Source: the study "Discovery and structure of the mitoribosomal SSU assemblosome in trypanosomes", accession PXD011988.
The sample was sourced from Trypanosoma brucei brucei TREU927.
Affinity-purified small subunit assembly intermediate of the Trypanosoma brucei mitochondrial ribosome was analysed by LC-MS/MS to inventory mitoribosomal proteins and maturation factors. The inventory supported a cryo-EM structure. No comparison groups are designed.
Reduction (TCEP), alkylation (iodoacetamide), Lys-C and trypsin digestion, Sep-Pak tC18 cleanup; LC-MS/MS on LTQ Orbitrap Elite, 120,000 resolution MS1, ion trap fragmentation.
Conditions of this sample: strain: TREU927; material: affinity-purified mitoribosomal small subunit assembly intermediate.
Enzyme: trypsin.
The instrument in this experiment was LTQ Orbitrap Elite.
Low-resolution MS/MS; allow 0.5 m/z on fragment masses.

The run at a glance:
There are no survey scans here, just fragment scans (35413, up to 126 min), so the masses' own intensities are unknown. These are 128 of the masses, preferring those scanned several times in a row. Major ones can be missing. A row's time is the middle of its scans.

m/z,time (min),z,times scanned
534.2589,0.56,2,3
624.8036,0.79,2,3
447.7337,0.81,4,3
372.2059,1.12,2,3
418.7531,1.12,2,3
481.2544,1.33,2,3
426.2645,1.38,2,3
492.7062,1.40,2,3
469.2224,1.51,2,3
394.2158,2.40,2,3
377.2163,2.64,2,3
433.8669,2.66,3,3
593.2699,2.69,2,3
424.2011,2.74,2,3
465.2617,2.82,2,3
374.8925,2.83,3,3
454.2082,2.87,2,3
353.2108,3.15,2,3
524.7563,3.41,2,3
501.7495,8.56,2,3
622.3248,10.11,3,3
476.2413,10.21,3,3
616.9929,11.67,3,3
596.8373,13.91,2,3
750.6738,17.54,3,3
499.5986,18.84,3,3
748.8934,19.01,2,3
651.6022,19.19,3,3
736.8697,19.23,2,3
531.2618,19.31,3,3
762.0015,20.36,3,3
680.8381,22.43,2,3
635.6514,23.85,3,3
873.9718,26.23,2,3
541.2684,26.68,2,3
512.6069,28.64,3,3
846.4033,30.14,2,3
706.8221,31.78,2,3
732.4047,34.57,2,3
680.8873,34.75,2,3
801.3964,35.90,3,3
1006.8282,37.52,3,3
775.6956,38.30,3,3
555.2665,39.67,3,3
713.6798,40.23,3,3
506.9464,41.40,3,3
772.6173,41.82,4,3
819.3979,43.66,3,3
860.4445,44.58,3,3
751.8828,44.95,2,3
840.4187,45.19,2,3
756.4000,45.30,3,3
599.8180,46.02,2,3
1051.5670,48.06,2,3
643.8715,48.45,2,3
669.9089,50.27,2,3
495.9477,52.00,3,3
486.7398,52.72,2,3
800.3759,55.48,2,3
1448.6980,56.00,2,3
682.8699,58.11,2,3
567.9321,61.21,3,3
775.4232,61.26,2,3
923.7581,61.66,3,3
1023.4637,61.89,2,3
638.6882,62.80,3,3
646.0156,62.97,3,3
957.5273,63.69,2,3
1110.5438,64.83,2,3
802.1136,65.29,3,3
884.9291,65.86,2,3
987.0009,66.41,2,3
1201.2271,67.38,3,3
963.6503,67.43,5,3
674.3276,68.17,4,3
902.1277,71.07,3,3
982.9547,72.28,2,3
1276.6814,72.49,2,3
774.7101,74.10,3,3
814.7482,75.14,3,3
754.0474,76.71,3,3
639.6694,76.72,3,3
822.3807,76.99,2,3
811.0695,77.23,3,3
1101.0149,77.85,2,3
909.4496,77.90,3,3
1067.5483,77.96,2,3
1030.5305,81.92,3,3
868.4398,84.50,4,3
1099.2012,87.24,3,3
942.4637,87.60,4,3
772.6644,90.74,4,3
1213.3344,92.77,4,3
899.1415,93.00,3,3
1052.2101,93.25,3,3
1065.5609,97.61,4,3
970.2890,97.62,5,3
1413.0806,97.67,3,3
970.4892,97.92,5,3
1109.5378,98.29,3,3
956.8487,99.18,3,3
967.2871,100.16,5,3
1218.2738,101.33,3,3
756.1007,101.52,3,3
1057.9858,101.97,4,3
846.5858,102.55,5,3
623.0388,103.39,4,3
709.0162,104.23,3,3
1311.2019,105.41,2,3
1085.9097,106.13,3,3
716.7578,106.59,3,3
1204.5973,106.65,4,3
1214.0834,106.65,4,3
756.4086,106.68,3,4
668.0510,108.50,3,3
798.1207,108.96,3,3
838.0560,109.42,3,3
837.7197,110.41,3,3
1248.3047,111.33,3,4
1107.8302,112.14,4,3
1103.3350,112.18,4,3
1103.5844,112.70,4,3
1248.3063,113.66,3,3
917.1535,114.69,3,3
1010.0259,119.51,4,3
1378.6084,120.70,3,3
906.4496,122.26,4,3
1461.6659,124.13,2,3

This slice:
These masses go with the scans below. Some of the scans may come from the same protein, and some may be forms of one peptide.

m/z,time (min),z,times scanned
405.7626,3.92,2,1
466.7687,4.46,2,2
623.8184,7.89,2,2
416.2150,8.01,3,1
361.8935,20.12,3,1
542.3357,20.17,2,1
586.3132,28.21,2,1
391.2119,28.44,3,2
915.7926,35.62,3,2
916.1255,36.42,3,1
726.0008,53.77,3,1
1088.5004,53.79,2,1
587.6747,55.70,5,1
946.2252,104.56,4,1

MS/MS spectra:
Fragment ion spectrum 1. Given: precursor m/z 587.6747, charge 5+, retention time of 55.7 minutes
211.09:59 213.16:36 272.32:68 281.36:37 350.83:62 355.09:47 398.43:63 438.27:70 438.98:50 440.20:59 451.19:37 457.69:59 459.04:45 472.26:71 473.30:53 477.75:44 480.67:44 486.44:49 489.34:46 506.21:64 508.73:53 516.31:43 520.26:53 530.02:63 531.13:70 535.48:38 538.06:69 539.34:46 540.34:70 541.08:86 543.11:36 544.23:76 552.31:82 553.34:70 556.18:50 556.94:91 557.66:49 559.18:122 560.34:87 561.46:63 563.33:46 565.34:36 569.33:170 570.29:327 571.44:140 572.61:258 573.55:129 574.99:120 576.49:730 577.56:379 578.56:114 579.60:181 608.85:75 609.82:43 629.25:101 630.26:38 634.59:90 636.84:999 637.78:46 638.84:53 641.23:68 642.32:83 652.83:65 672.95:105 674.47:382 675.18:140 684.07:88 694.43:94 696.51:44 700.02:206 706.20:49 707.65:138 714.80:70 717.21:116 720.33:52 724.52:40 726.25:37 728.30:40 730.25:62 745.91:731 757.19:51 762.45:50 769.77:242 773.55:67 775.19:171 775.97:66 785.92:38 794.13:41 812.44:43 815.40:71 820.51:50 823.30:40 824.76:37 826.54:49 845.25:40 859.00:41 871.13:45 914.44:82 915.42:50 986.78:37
Best match: no peptide assigned

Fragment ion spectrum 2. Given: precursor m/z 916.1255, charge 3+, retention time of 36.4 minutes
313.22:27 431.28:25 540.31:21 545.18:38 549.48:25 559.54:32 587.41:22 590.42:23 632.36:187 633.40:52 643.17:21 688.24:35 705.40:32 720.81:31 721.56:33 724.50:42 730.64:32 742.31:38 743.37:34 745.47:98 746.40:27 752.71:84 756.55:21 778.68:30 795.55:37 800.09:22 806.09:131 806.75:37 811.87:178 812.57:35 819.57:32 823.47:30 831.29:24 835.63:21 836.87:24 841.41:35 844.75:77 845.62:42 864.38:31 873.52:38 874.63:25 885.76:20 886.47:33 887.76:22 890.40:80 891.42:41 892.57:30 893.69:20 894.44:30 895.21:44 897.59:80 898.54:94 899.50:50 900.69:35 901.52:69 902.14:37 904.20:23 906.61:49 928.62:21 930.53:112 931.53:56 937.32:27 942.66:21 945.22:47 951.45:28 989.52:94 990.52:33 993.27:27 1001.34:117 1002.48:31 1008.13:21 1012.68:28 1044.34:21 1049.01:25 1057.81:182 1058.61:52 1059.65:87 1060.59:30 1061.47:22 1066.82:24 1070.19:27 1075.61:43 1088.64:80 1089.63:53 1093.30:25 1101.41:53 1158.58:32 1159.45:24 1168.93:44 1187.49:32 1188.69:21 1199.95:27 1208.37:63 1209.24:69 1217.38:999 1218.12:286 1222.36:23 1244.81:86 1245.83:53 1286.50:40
Best match: VGGVPPTGPHPFN(deam)ITSGAEGQISNQQR
Chance of being right: 90%
Matched peaks: b4 = 313.22 | y3 = 431.28 | y5 = 632.36 | y5 13C = 633.40 | y6 = 745.47 | y6 13C = 746.40 | y7 = 873.52 | y7 13C = 874.63 | y8 = 930.53 | y8 13C = 931.53 | b21++ = 1001.34 | b22++ = 1057.81 | y9 = 1059.65 | y9 13C = 1060.59 | y23++ = 1217.38

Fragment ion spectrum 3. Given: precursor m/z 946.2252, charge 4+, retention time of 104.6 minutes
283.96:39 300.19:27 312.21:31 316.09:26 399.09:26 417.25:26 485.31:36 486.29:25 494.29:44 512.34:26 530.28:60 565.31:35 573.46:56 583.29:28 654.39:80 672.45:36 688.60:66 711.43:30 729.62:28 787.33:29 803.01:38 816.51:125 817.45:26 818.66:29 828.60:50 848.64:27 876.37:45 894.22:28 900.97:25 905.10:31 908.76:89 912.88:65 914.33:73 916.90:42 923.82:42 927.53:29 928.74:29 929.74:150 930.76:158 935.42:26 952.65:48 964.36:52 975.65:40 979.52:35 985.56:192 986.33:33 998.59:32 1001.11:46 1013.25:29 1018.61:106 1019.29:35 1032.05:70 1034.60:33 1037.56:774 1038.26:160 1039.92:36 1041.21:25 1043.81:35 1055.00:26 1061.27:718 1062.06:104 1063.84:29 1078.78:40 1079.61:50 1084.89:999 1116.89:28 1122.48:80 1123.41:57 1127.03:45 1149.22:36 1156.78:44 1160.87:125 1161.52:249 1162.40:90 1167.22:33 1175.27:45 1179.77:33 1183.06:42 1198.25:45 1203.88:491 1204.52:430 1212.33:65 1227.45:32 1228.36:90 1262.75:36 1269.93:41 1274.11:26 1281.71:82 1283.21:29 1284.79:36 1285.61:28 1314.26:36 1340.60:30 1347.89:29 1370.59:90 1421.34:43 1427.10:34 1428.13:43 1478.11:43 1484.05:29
Best match: LTSPAEFGC(cam)PTTITDEYAPKLNLDSSEITNKGLAK
Chance of being right: 55%
Matched peaks: b4 = 399.09 | y32+++ = 1160.87 | b11 = 1161.52 | b11 13C = 1162.40 | b22++ or y22++ = 1203.88

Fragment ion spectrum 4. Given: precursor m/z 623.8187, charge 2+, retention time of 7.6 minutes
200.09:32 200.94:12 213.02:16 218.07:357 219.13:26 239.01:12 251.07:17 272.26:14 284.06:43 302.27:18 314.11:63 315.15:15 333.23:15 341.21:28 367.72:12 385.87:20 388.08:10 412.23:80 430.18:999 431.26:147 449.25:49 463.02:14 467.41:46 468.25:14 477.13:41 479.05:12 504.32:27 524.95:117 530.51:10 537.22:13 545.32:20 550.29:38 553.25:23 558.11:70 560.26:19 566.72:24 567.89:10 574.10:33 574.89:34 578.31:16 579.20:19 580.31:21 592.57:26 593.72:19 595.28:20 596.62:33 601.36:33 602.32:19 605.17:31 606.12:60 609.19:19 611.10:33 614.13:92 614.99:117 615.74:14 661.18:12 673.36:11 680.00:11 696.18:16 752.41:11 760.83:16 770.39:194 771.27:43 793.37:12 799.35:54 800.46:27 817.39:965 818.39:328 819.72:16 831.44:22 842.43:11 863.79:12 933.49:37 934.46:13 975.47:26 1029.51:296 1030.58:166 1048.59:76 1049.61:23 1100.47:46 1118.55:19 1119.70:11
Best match: VVDYPKDPDAK
Chance of being right: 99%
Matched peaks: y2-H2O = 200.09 | y2 = 218.07 | b3 = 314.11 | y7++ = 385.87 | y4-H2O = 412.23 | y4 = 430.18 | y4 13C = 431.26 | a4 = 449.25 | b4 = 477.13 | y9++ = 524.95 | y5 = 545.32 | parent-H2O++ = 614.99 | y7 = 770.39 | y7 13C = 771.27 | b7-H2O = 799.35 | b7 = 817.39 | b7 13C = 818.39 | y8 = 933.49 | y8 13C = 934.46 | b9 = 1029.51 | b9 13C = 1030.58 | y9 = 1048.59 | y9 13C = 1049.61 | b10 = 1100.47

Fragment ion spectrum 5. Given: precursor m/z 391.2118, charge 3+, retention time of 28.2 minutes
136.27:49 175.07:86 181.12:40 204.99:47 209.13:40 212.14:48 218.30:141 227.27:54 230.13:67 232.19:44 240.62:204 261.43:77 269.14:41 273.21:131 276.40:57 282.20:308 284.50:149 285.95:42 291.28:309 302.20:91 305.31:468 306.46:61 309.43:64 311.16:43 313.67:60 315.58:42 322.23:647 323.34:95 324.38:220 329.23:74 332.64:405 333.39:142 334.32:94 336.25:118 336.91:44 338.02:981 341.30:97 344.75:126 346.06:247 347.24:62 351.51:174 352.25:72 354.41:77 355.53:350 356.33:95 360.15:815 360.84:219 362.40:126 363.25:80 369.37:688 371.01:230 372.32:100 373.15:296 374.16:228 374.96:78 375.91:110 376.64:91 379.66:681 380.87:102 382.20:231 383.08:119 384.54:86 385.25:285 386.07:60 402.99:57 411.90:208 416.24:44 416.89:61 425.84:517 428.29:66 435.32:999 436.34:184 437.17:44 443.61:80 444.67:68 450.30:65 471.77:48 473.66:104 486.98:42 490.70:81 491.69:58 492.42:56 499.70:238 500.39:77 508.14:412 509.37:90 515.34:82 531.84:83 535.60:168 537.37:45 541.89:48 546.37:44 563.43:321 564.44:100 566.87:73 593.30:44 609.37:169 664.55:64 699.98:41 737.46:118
Best match: AHDAITQLFR
Chance of being right: 99%
Matched peaks: y1 = 175.07 | a2 = 181.12 | b2 = 209.13 | y3++ = 218.30 | y4++ = 282.20 | b6++ = 305.31 | y2 = 322.23 | y5++ = 332.64 | b7++ = 369.37 | b8++ = 425.84 | y3 = 435.32 | y3 13C = 436.34 | b5 = 508.14 | y4 = 563.43 | y4 13C = 564.44 | b6 = 609.37 | y5 = 664.55 | b7 = 737.46

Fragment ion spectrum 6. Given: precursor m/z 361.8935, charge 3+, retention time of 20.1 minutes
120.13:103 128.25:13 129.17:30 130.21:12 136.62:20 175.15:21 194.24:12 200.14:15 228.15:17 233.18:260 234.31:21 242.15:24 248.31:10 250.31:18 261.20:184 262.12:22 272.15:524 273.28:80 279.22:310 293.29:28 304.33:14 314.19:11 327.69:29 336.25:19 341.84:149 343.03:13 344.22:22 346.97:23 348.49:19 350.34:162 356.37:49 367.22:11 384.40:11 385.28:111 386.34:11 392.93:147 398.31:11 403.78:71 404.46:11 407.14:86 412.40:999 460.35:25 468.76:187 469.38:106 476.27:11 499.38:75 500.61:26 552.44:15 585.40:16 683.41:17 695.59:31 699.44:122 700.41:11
Best match: FLKPVNIPR
Chance of being right: 99%
Matched peaks: imm(F) = 120.13 | y1 = 175.15 | a2 = 233.18 | b2 = 261.20 | y2 = 272.15 | b5++ = 293.29 | b6++ = 350.34 | y3 = 385.28 | y3 13C = 386.34 | b7++ = 407.14 | y7++ = 412.40 | y8++ = 468.76 | y4 = 499.38 | y6 = 695.59 | b6 = 699.44 | b6 13C = 700.41

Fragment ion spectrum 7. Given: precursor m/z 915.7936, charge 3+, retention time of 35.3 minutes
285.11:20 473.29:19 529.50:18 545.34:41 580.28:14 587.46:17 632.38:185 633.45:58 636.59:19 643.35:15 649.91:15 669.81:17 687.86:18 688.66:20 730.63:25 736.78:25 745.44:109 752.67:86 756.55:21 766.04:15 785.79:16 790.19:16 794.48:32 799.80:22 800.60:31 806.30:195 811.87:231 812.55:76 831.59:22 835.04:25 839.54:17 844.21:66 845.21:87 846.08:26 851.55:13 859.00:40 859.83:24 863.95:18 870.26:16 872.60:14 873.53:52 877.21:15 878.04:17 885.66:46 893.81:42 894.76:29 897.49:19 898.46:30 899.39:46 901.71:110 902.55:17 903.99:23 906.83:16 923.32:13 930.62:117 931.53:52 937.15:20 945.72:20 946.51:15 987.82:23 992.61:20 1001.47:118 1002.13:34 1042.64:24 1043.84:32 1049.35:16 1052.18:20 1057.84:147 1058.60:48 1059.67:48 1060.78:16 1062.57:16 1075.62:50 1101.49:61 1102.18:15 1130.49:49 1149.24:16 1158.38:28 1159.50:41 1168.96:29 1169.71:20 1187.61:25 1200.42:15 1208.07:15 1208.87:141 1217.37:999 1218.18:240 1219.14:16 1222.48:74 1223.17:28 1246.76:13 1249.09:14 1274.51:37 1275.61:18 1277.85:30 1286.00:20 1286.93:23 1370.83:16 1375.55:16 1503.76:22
Compared with scan 2, the neutral mass is about 1.00 Da lighter. Shared peaks include that scan's b21++, b22++, y5, y6, y7, y8 and y23++.
Best match: VGGVPPTGPHPFNITSGAEGQISNQQR
Chance of being right: 99%
Matched peaks: y4 = 545.34 | y5 = 632.38 | y5 13C = 633.45 | y6 = 745.44 | y23+++ = 811.87 | b18++ = 844.21 | y24+++ = 845.21 | y7 = 873.53 | y8 = 930.62 | y8 13C = 931.53 | b20++ = 937.15 | b21++ = 1001.47 | y9-NH3 = 1042.64 | b22++ = 1057.84 | y10 = 1130.49 | b24++ = 1158.38 | y11 = 1187.61 | y23++ = 1217.37

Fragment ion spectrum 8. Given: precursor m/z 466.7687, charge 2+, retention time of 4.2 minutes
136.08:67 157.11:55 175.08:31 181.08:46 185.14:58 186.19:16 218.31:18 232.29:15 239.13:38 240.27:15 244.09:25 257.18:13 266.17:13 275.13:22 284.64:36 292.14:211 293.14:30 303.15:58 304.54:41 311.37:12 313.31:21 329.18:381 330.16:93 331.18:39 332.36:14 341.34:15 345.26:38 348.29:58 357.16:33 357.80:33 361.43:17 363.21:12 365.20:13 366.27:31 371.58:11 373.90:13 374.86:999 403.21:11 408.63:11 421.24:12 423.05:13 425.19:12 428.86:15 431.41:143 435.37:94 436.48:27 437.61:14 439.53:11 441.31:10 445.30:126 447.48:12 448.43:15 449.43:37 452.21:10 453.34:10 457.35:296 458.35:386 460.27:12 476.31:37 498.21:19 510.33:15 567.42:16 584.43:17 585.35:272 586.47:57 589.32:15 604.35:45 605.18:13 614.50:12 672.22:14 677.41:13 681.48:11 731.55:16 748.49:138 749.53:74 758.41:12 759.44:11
Best match: ALYQKPGR
Chance of being right: 99%
Matched peaks: imm(Y) = 136.08 | y1 = 175.08 | b2 = 185.14 | y3 = 329.18 | b3 = 348.29 | y6++ = 374.86 | y7++ = 431.41 | y4 = 457.35 | b4 = 476.31 | y5 = 585.35 | b5 = 604.35 | b5 13C = 605.18 | y6 = 748.49 | y6 13C = 749.53

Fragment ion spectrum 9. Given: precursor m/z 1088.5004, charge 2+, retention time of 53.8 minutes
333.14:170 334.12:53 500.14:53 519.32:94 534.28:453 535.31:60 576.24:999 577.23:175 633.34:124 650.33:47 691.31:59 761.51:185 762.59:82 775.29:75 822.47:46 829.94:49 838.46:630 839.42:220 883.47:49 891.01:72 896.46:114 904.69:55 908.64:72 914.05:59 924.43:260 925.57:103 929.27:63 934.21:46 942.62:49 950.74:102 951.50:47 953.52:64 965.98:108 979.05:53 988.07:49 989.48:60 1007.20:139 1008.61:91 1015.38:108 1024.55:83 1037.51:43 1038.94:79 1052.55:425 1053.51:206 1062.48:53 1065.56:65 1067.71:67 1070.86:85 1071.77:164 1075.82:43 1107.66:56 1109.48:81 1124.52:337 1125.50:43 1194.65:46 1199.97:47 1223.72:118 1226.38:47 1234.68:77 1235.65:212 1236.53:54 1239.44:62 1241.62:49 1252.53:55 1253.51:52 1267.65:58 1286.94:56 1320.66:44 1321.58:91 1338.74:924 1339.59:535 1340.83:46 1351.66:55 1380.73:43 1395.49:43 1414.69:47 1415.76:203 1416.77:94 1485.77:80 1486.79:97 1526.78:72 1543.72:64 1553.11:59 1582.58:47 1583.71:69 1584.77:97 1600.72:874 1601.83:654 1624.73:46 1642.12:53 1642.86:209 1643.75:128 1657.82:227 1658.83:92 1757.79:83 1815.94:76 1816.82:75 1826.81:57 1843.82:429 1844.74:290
Best match: YRVDVQYQGNDFDGWWK
Chance of being right: 99%
Matched peaks: y2 = 333.14 | y3 = 519.32 | b4 = 534.28 | b4 13C = 535.31 | y4 = 576.24 | y4 13C = 577.23 | b5 = 633.34 | y5 = 691.31 | b6 = 761.51 | b6 13C = 762.59 | y6 = 838.46 | y6 13C = 839.42 | a7 = 896.46 | b7 = 924.43 | b7 13C = 925.57 | y7 = 953.52 | y16++ = 1007.20 | b16++ = 1015.38 | a8 = 1024.55 | b8 = 1052.55 | b8 13C = 1053.51 | b9 = 1109.48 | y9 = 1124.52 | y9 13C = 1125.50 | b10 = 1223.72 | y10-H2O = 1234.68 | y10-NH3 = 1235.65 | y10-NH3 13C = 1236.53 | y10 = 1252.53 | y10 13C = 1253.51 | b11-H2O = 1320.66 | b11-NH3 = 1321.58 | b11 = 1338.74 | b11 13C = 1339.59 | y11 = 1415.76 | y11 13C = 1416.77 | b12 = 1485.77 | y12-NH3 = 1526.78 | y12 = 1543.72 | b13-H2O = 1582.58 | b13-NH3 = 1583.71 | b13 = 1600.72 | b13 13C = 1601.83 | y13-H2O = 1624.73 | y13 = 1642.86 | y13 13C = 1643.75 | b14 = 1657.82 | b14 13C = 1658.83 | y14 = 1757.79 | b15-NH3 = 1826.81 | b15 = 1843.82 | b15 13C = 1844.74

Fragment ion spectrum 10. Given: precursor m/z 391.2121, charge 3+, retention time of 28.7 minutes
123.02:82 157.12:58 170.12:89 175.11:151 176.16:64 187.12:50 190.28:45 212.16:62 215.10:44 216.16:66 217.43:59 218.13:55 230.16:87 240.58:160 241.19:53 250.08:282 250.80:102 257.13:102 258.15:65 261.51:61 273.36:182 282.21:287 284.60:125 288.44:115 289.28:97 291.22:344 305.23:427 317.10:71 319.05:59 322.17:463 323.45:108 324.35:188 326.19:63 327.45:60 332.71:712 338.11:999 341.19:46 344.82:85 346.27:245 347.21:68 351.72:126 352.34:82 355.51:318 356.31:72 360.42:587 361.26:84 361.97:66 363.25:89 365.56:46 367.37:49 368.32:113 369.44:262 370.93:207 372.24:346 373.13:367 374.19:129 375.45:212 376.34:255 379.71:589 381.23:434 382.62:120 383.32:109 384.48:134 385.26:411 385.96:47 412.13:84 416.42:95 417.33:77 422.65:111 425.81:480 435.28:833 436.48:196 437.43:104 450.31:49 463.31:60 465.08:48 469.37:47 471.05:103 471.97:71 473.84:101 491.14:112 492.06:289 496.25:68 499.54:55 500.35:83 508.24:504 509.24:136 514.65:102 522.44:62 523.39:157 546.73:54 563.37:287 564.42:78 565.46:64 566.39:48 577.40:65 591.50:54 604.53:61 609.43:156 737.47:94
The same precursor as scan 5. Recurring here: that scan's b7, b7++, b8++, y1, y2, y3, y4 and y5++.
Best match: AHDAITQLFR
Chance of being right: 98%
Matched peaks: y1 = 175.11 | b6++ = 305.23 | y2 = 322.17 | y5++ = 332.71 | b7++ = 369.44 | parent-H2O+++ = 385.26 | b8++ = 425.81 | y3 = 435.28 | y3 13C = 436.48 | b5 = 508.24 | b5 13C = 509.24 | y4 = 563.37 | y4 13C = 564.42 | b6 = 609.43 | b7 = 737.47

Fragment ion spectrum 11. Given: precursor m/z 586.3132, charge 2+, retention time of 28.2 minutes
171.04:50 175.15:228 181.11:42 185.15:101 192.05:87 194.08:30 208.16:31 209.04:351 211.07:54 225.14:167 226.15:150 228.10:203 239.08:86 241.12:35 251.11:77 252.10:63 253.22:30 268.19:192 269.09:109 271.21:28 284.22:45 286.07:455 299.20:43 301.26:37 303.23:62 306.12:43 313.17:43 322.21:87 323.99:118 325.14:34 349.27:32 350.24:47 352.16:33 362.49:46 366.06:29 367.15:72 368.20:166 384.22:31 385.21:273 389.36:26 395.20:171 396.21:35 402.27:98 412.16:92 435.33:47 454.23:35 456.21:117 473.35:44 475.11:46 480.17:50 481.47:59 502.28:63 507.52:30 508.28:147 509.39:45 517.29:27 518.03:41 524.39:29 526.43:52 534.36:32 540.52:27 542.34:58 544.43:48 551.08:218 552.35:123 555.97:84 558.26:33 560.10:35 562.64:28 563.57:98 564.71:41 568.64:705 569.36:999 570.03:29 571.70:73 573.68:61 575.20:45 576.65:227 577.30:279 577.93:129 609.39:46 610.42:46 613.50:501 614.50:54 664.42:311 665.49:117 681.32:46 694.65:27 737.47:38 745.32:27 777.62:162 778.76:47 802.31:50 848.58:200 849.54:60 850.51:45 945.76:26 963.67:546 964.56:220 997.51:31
Same neutral mass as scan 5, in a different charge state and at about the same time. The peaks in common include scan 5's b5, b6, b7, y1, y2, y3, y4 and y5.
Best match: AHDAITQLFR
Chance of being right: 99%
Matched peaks: y1 = 175.15 | a2 = 181.11 | b2 = 209.04 | b3-H2O = 306.12 | y2 = 322.21 | b3 or y5-H2O++ = 323.99 | a4 = 367.15 | b4 = 395.20 | b4 13C = 396.21 | y3 = 435.33 | b5 = 508.28 | b5 13C = 509.39 | y9++ = 551.08 | y4 = 563.57 | y4 13C = 564.71 | parent-H2O++ = 577.30 | b6 = 609.39 | y5 = 664.42 | y5 13C = 665.49 | b7 = 737.47 | y6 = 777.62 | y6 13C = 778.76 | y7 = 848.58 | y7 13C = 849.54 | y8 = 963.67 | y8 13C = 964.56 | b9 = 997.51

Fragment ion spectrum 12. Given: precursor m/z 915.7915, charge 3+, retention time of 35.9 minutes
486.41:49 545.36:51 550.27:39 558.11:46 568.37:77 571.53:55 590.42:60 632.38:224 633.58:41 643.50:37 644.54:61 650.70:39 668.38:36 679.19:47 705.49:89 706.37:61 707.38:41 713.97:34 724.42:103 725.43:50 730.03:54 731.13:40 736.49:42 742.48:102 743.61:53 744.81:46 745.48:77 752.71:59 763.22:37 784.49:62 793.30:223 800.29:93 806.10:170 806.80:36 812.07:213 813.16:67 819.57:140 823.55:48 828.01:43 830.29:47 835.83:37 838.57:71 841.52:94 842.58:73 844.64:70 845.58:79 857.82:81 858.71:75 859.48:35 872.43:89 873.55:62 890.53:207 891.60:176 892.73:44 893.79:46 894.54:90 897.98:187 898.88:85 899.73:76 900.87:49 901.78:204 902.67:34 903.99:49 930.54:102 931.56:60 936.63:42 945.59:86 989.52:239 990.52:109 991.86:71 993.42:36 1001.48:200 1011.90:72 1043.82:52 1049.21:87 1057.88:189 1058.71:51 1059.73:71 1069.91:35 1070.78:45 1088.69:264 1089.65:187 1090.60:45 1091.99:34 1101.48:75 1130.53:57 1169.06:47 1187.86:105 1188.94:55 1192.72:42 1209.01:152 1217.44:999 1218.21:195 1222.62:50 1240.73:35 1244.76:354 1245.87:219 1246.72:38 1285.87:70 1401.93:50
Same precursor as scan 7. Shared peaks include scan 7's y4, y5, y6, y8, y10, y11, y23++ and y23+++.
Best match: VGGVPPTGPHPFNITSGAEGQISNQQR
Chance of being right: 99%
Matched peaks: y4 = 545.36 | b7-H2O = 590.42 | y5 = 632.38 | y6 = 745.48 | y23+++ = 812.07 | y8 = 930.54 | y8 13C = 931.56 | b21++ = 1001.48 | b22++ = 1057.88 | y10 = 1130.53 | y11 = 1187.86 | y11 13C = 1188.94 | y23++ = 1217.44

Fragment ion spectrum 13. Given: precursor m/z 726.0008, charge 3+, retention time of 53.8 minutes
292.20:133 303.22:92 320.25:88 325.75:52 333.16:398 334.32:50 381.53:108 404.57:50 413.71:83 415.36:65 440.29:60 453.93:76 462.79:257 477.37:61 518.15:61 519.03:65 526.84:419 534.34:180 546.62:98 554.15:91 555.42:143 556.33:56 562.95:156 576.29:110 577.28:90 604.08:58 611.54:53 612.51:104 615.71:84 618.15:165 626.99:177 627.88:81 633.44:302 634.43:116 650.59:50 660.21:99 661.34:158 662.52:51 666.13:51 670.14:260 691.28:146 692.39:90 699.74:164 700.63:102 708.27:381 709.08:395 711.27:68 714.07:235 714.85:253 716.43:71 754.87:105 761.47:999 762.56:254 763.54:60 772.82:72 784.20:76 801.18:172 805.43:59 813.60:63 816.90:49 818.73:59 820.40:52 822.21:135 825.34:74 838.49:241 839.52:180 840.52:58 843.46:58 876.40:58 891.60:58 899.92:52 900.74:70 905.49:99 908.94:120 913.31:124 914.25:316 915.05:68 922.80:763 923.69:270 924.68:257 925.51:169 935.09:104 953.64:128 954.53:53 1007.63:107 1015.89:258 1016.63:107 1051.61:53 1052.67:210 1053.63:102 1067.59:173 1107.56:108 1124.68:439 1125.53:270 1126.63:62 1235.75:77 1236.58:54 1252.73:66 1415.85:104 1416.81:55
The same neutral mass as scan 9, at another charge and at about the same time. Shared peaks include scan 9's b8, y2, y4, y5, y6, y7, y9 and y10.
Best match: YRVDVQYQGNDFDGWWK
Chance of being right: 99%
Matched peaks: a2 = 292.20 | b2-NH3 = 303.22 | b2 = 320.25 | y2 = 333.16 | b6++ = 381.53 | b7++ = 462.79 | y7++ = 477.37 | b8++ = 526.84 | b4 or y8++ = 534.34 | b9++ = 555.42 | y9++ = 562.95 | y4 = 576.29 | b10++ = 612.51 | y10++ = 626.99 | b5 = 633.44 | b5 13C = 634.43 | b11++ = 670.14 | y5 = 691.28 | y11++ = 708.27 | b6 = 761.47 | b6 13C = 762.56 | b13++ = 801.18 | y13++ = 822.21 | y6 = 838.49 | b15++ = 922.80 | y7 = 953.64 | y7 13C = 954.53 | b8 = 1052.67 | b8 13C = 1053.63 | y8 = 1067.59 | y9-NH3 = 1107.56 | y9 = 1124.68 | y9 13C = 1125.53 | y10 = 1252.73

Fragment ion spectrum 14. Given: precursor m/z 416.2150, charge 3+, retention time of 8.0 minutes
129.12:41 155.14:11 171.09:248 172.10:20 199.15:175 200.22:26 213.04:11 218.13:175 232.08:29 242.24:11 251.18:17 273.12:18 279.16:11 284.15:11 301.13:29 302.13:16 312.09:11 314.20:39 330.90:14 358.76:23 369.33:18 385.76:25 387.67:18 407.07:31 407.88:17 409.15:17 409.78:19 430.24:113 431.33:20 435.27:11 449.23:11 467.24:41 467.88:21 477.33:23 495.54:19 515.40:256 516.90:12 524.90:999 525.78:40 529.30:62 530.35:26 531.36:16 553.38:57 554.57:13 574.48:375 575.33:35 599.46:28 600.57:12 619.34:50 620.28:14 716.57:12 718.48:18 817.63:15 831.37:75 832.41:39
Same neutral mass as scan 4, at another charge and at about the same time. Recurring here: scan 4's b3, b4, y2, y4, y7++ and y9++.
Best match: VVDYPKDPDAK
Chance of being right: 99%
Matched peaks: y1-H2O = 129.12 | a2 = 171.09 | b2 = 199.15 | y2 = 218.13 | b3 = 314.20 | y7++ = 385.76 | y4 = 430.24 | y4 13C = 431.33 | y8++ = 467.24 | b4 = 477.33 | b9++ = 515.40 | y9++ = 524.90 | y10++ = 574.48

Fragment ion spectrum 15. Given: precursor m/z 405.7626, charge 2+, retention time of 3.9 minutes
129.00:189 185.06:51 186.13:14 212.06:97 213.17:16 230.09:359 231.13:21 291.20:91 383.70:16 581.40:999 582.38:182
Best match: TKPVIPR
Chance of being right: 90%
Matched peaks: b2-H2O = 212.06 | b2 = 230.09 | y5++ = 291.20 | y5 = 581.40 | y5 13C = 582.38

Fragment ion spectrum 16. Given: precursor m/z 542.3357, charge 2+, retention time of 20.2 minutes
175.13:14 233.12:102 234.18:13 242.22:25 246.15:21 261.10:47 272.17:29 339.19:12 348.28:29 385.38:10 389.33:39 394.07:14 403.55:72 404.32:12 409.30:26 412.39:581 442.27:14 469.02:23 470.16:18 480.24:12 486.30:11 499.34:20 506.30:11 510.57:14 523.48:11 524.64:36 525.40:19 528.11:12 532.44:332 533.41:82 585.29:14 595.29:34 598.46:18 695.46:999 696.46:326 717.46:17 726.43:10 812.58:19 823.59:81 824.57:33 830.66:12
The same neutral mass as scan 6, in a different charge state and at about the same time. Shared peaks include scan 6's b2, y2, y6, y7++ and y8++.
Best match: FLKPVNIPR
Chance of being right: 99%
Matched peaks: a2 = 233.12 | b2 = 261.10 | y2 = 272.17 | y6++ = 348.28 | b3 = 389.33 | y7++ = 412.39 | y8++ = 469.02 | y6 = 695.46 | y6 13C = 696.46 | y7 = 823.59 | y7 13C = 824.57

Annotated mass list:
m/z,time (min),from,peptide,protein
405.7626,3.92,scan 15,TKPVIPR,Uncharacterized protein (Q389K3)
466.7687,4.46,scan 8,ALYQKPGR,tRNA pseudouridine synthase A-like protein (Q387U9)
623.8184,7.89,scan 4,VVDYPKDPDAK,Uncharacterized protein (Q389K3)
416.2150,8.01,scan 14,VVDYPKDPDAK,Uncharacterized protein (Q389K3)
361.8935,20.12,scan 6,FLKPVNIPR,Uncharacterized protein (Q389K3)
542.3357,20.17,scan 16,FLKPVNIPR,Uncharacterized protein (Q389K3)
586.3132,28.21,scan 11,AHDAITQLFR,tRNA pseudouridine synthase A-like protein (Q387U9)
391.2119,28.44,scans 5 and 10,AHDAITQLFR,tRNA pseudouridine synthase A-like protein (Q387U9)
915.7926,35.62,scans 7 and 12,VGGVPPTGPHPFNITSGAEGQISNQQR,tRNA pseudouridine synthase A-like protein (Q387U9)
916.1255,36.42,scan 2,VGGVPPTGPHPFN(deam)ITSGAEGQISNQQR,tRNA pseudouridine synthase A-like protein (Q387U9)
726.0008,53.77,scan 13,YRVDVQYQGNDFDGWWK,tRNA pseudouridine synthase A-like protein (Q387U9)
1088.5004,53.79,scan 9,YRVDVQYQGNDFDGWWK,tRNA pseudouridine synthase A-like protein (Q387U9)
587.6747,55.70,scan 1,no label,-
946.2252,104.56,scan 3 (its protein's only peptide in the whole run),LTSPAEFGC(cam)PTTITDEYAPKLNLDSSEITNKGLAK (uncertain),"Variant surface glycoprotein (VSG, atypical), putative (Q380W1), if the peptide is right (rests on one peptide)"

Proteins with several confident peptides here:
- Scans 2, 5, 7, 8, 9, 10, 11, 12 and 13: 4 peptides of tRNA pseudouridine synthase A-like protein (Tb10.61.0690, Q387U9). These scans cover residues 40-66, 68-77, 84-91 and 178-194 of its 579 residues.
- Scans 4, 6, 14, 15 and 16: 3 peptides of Uncharacterized protein (Tb10.26.0585, Q389K3). These scans cover residues 110-129 and 137-143 of its 146 residues.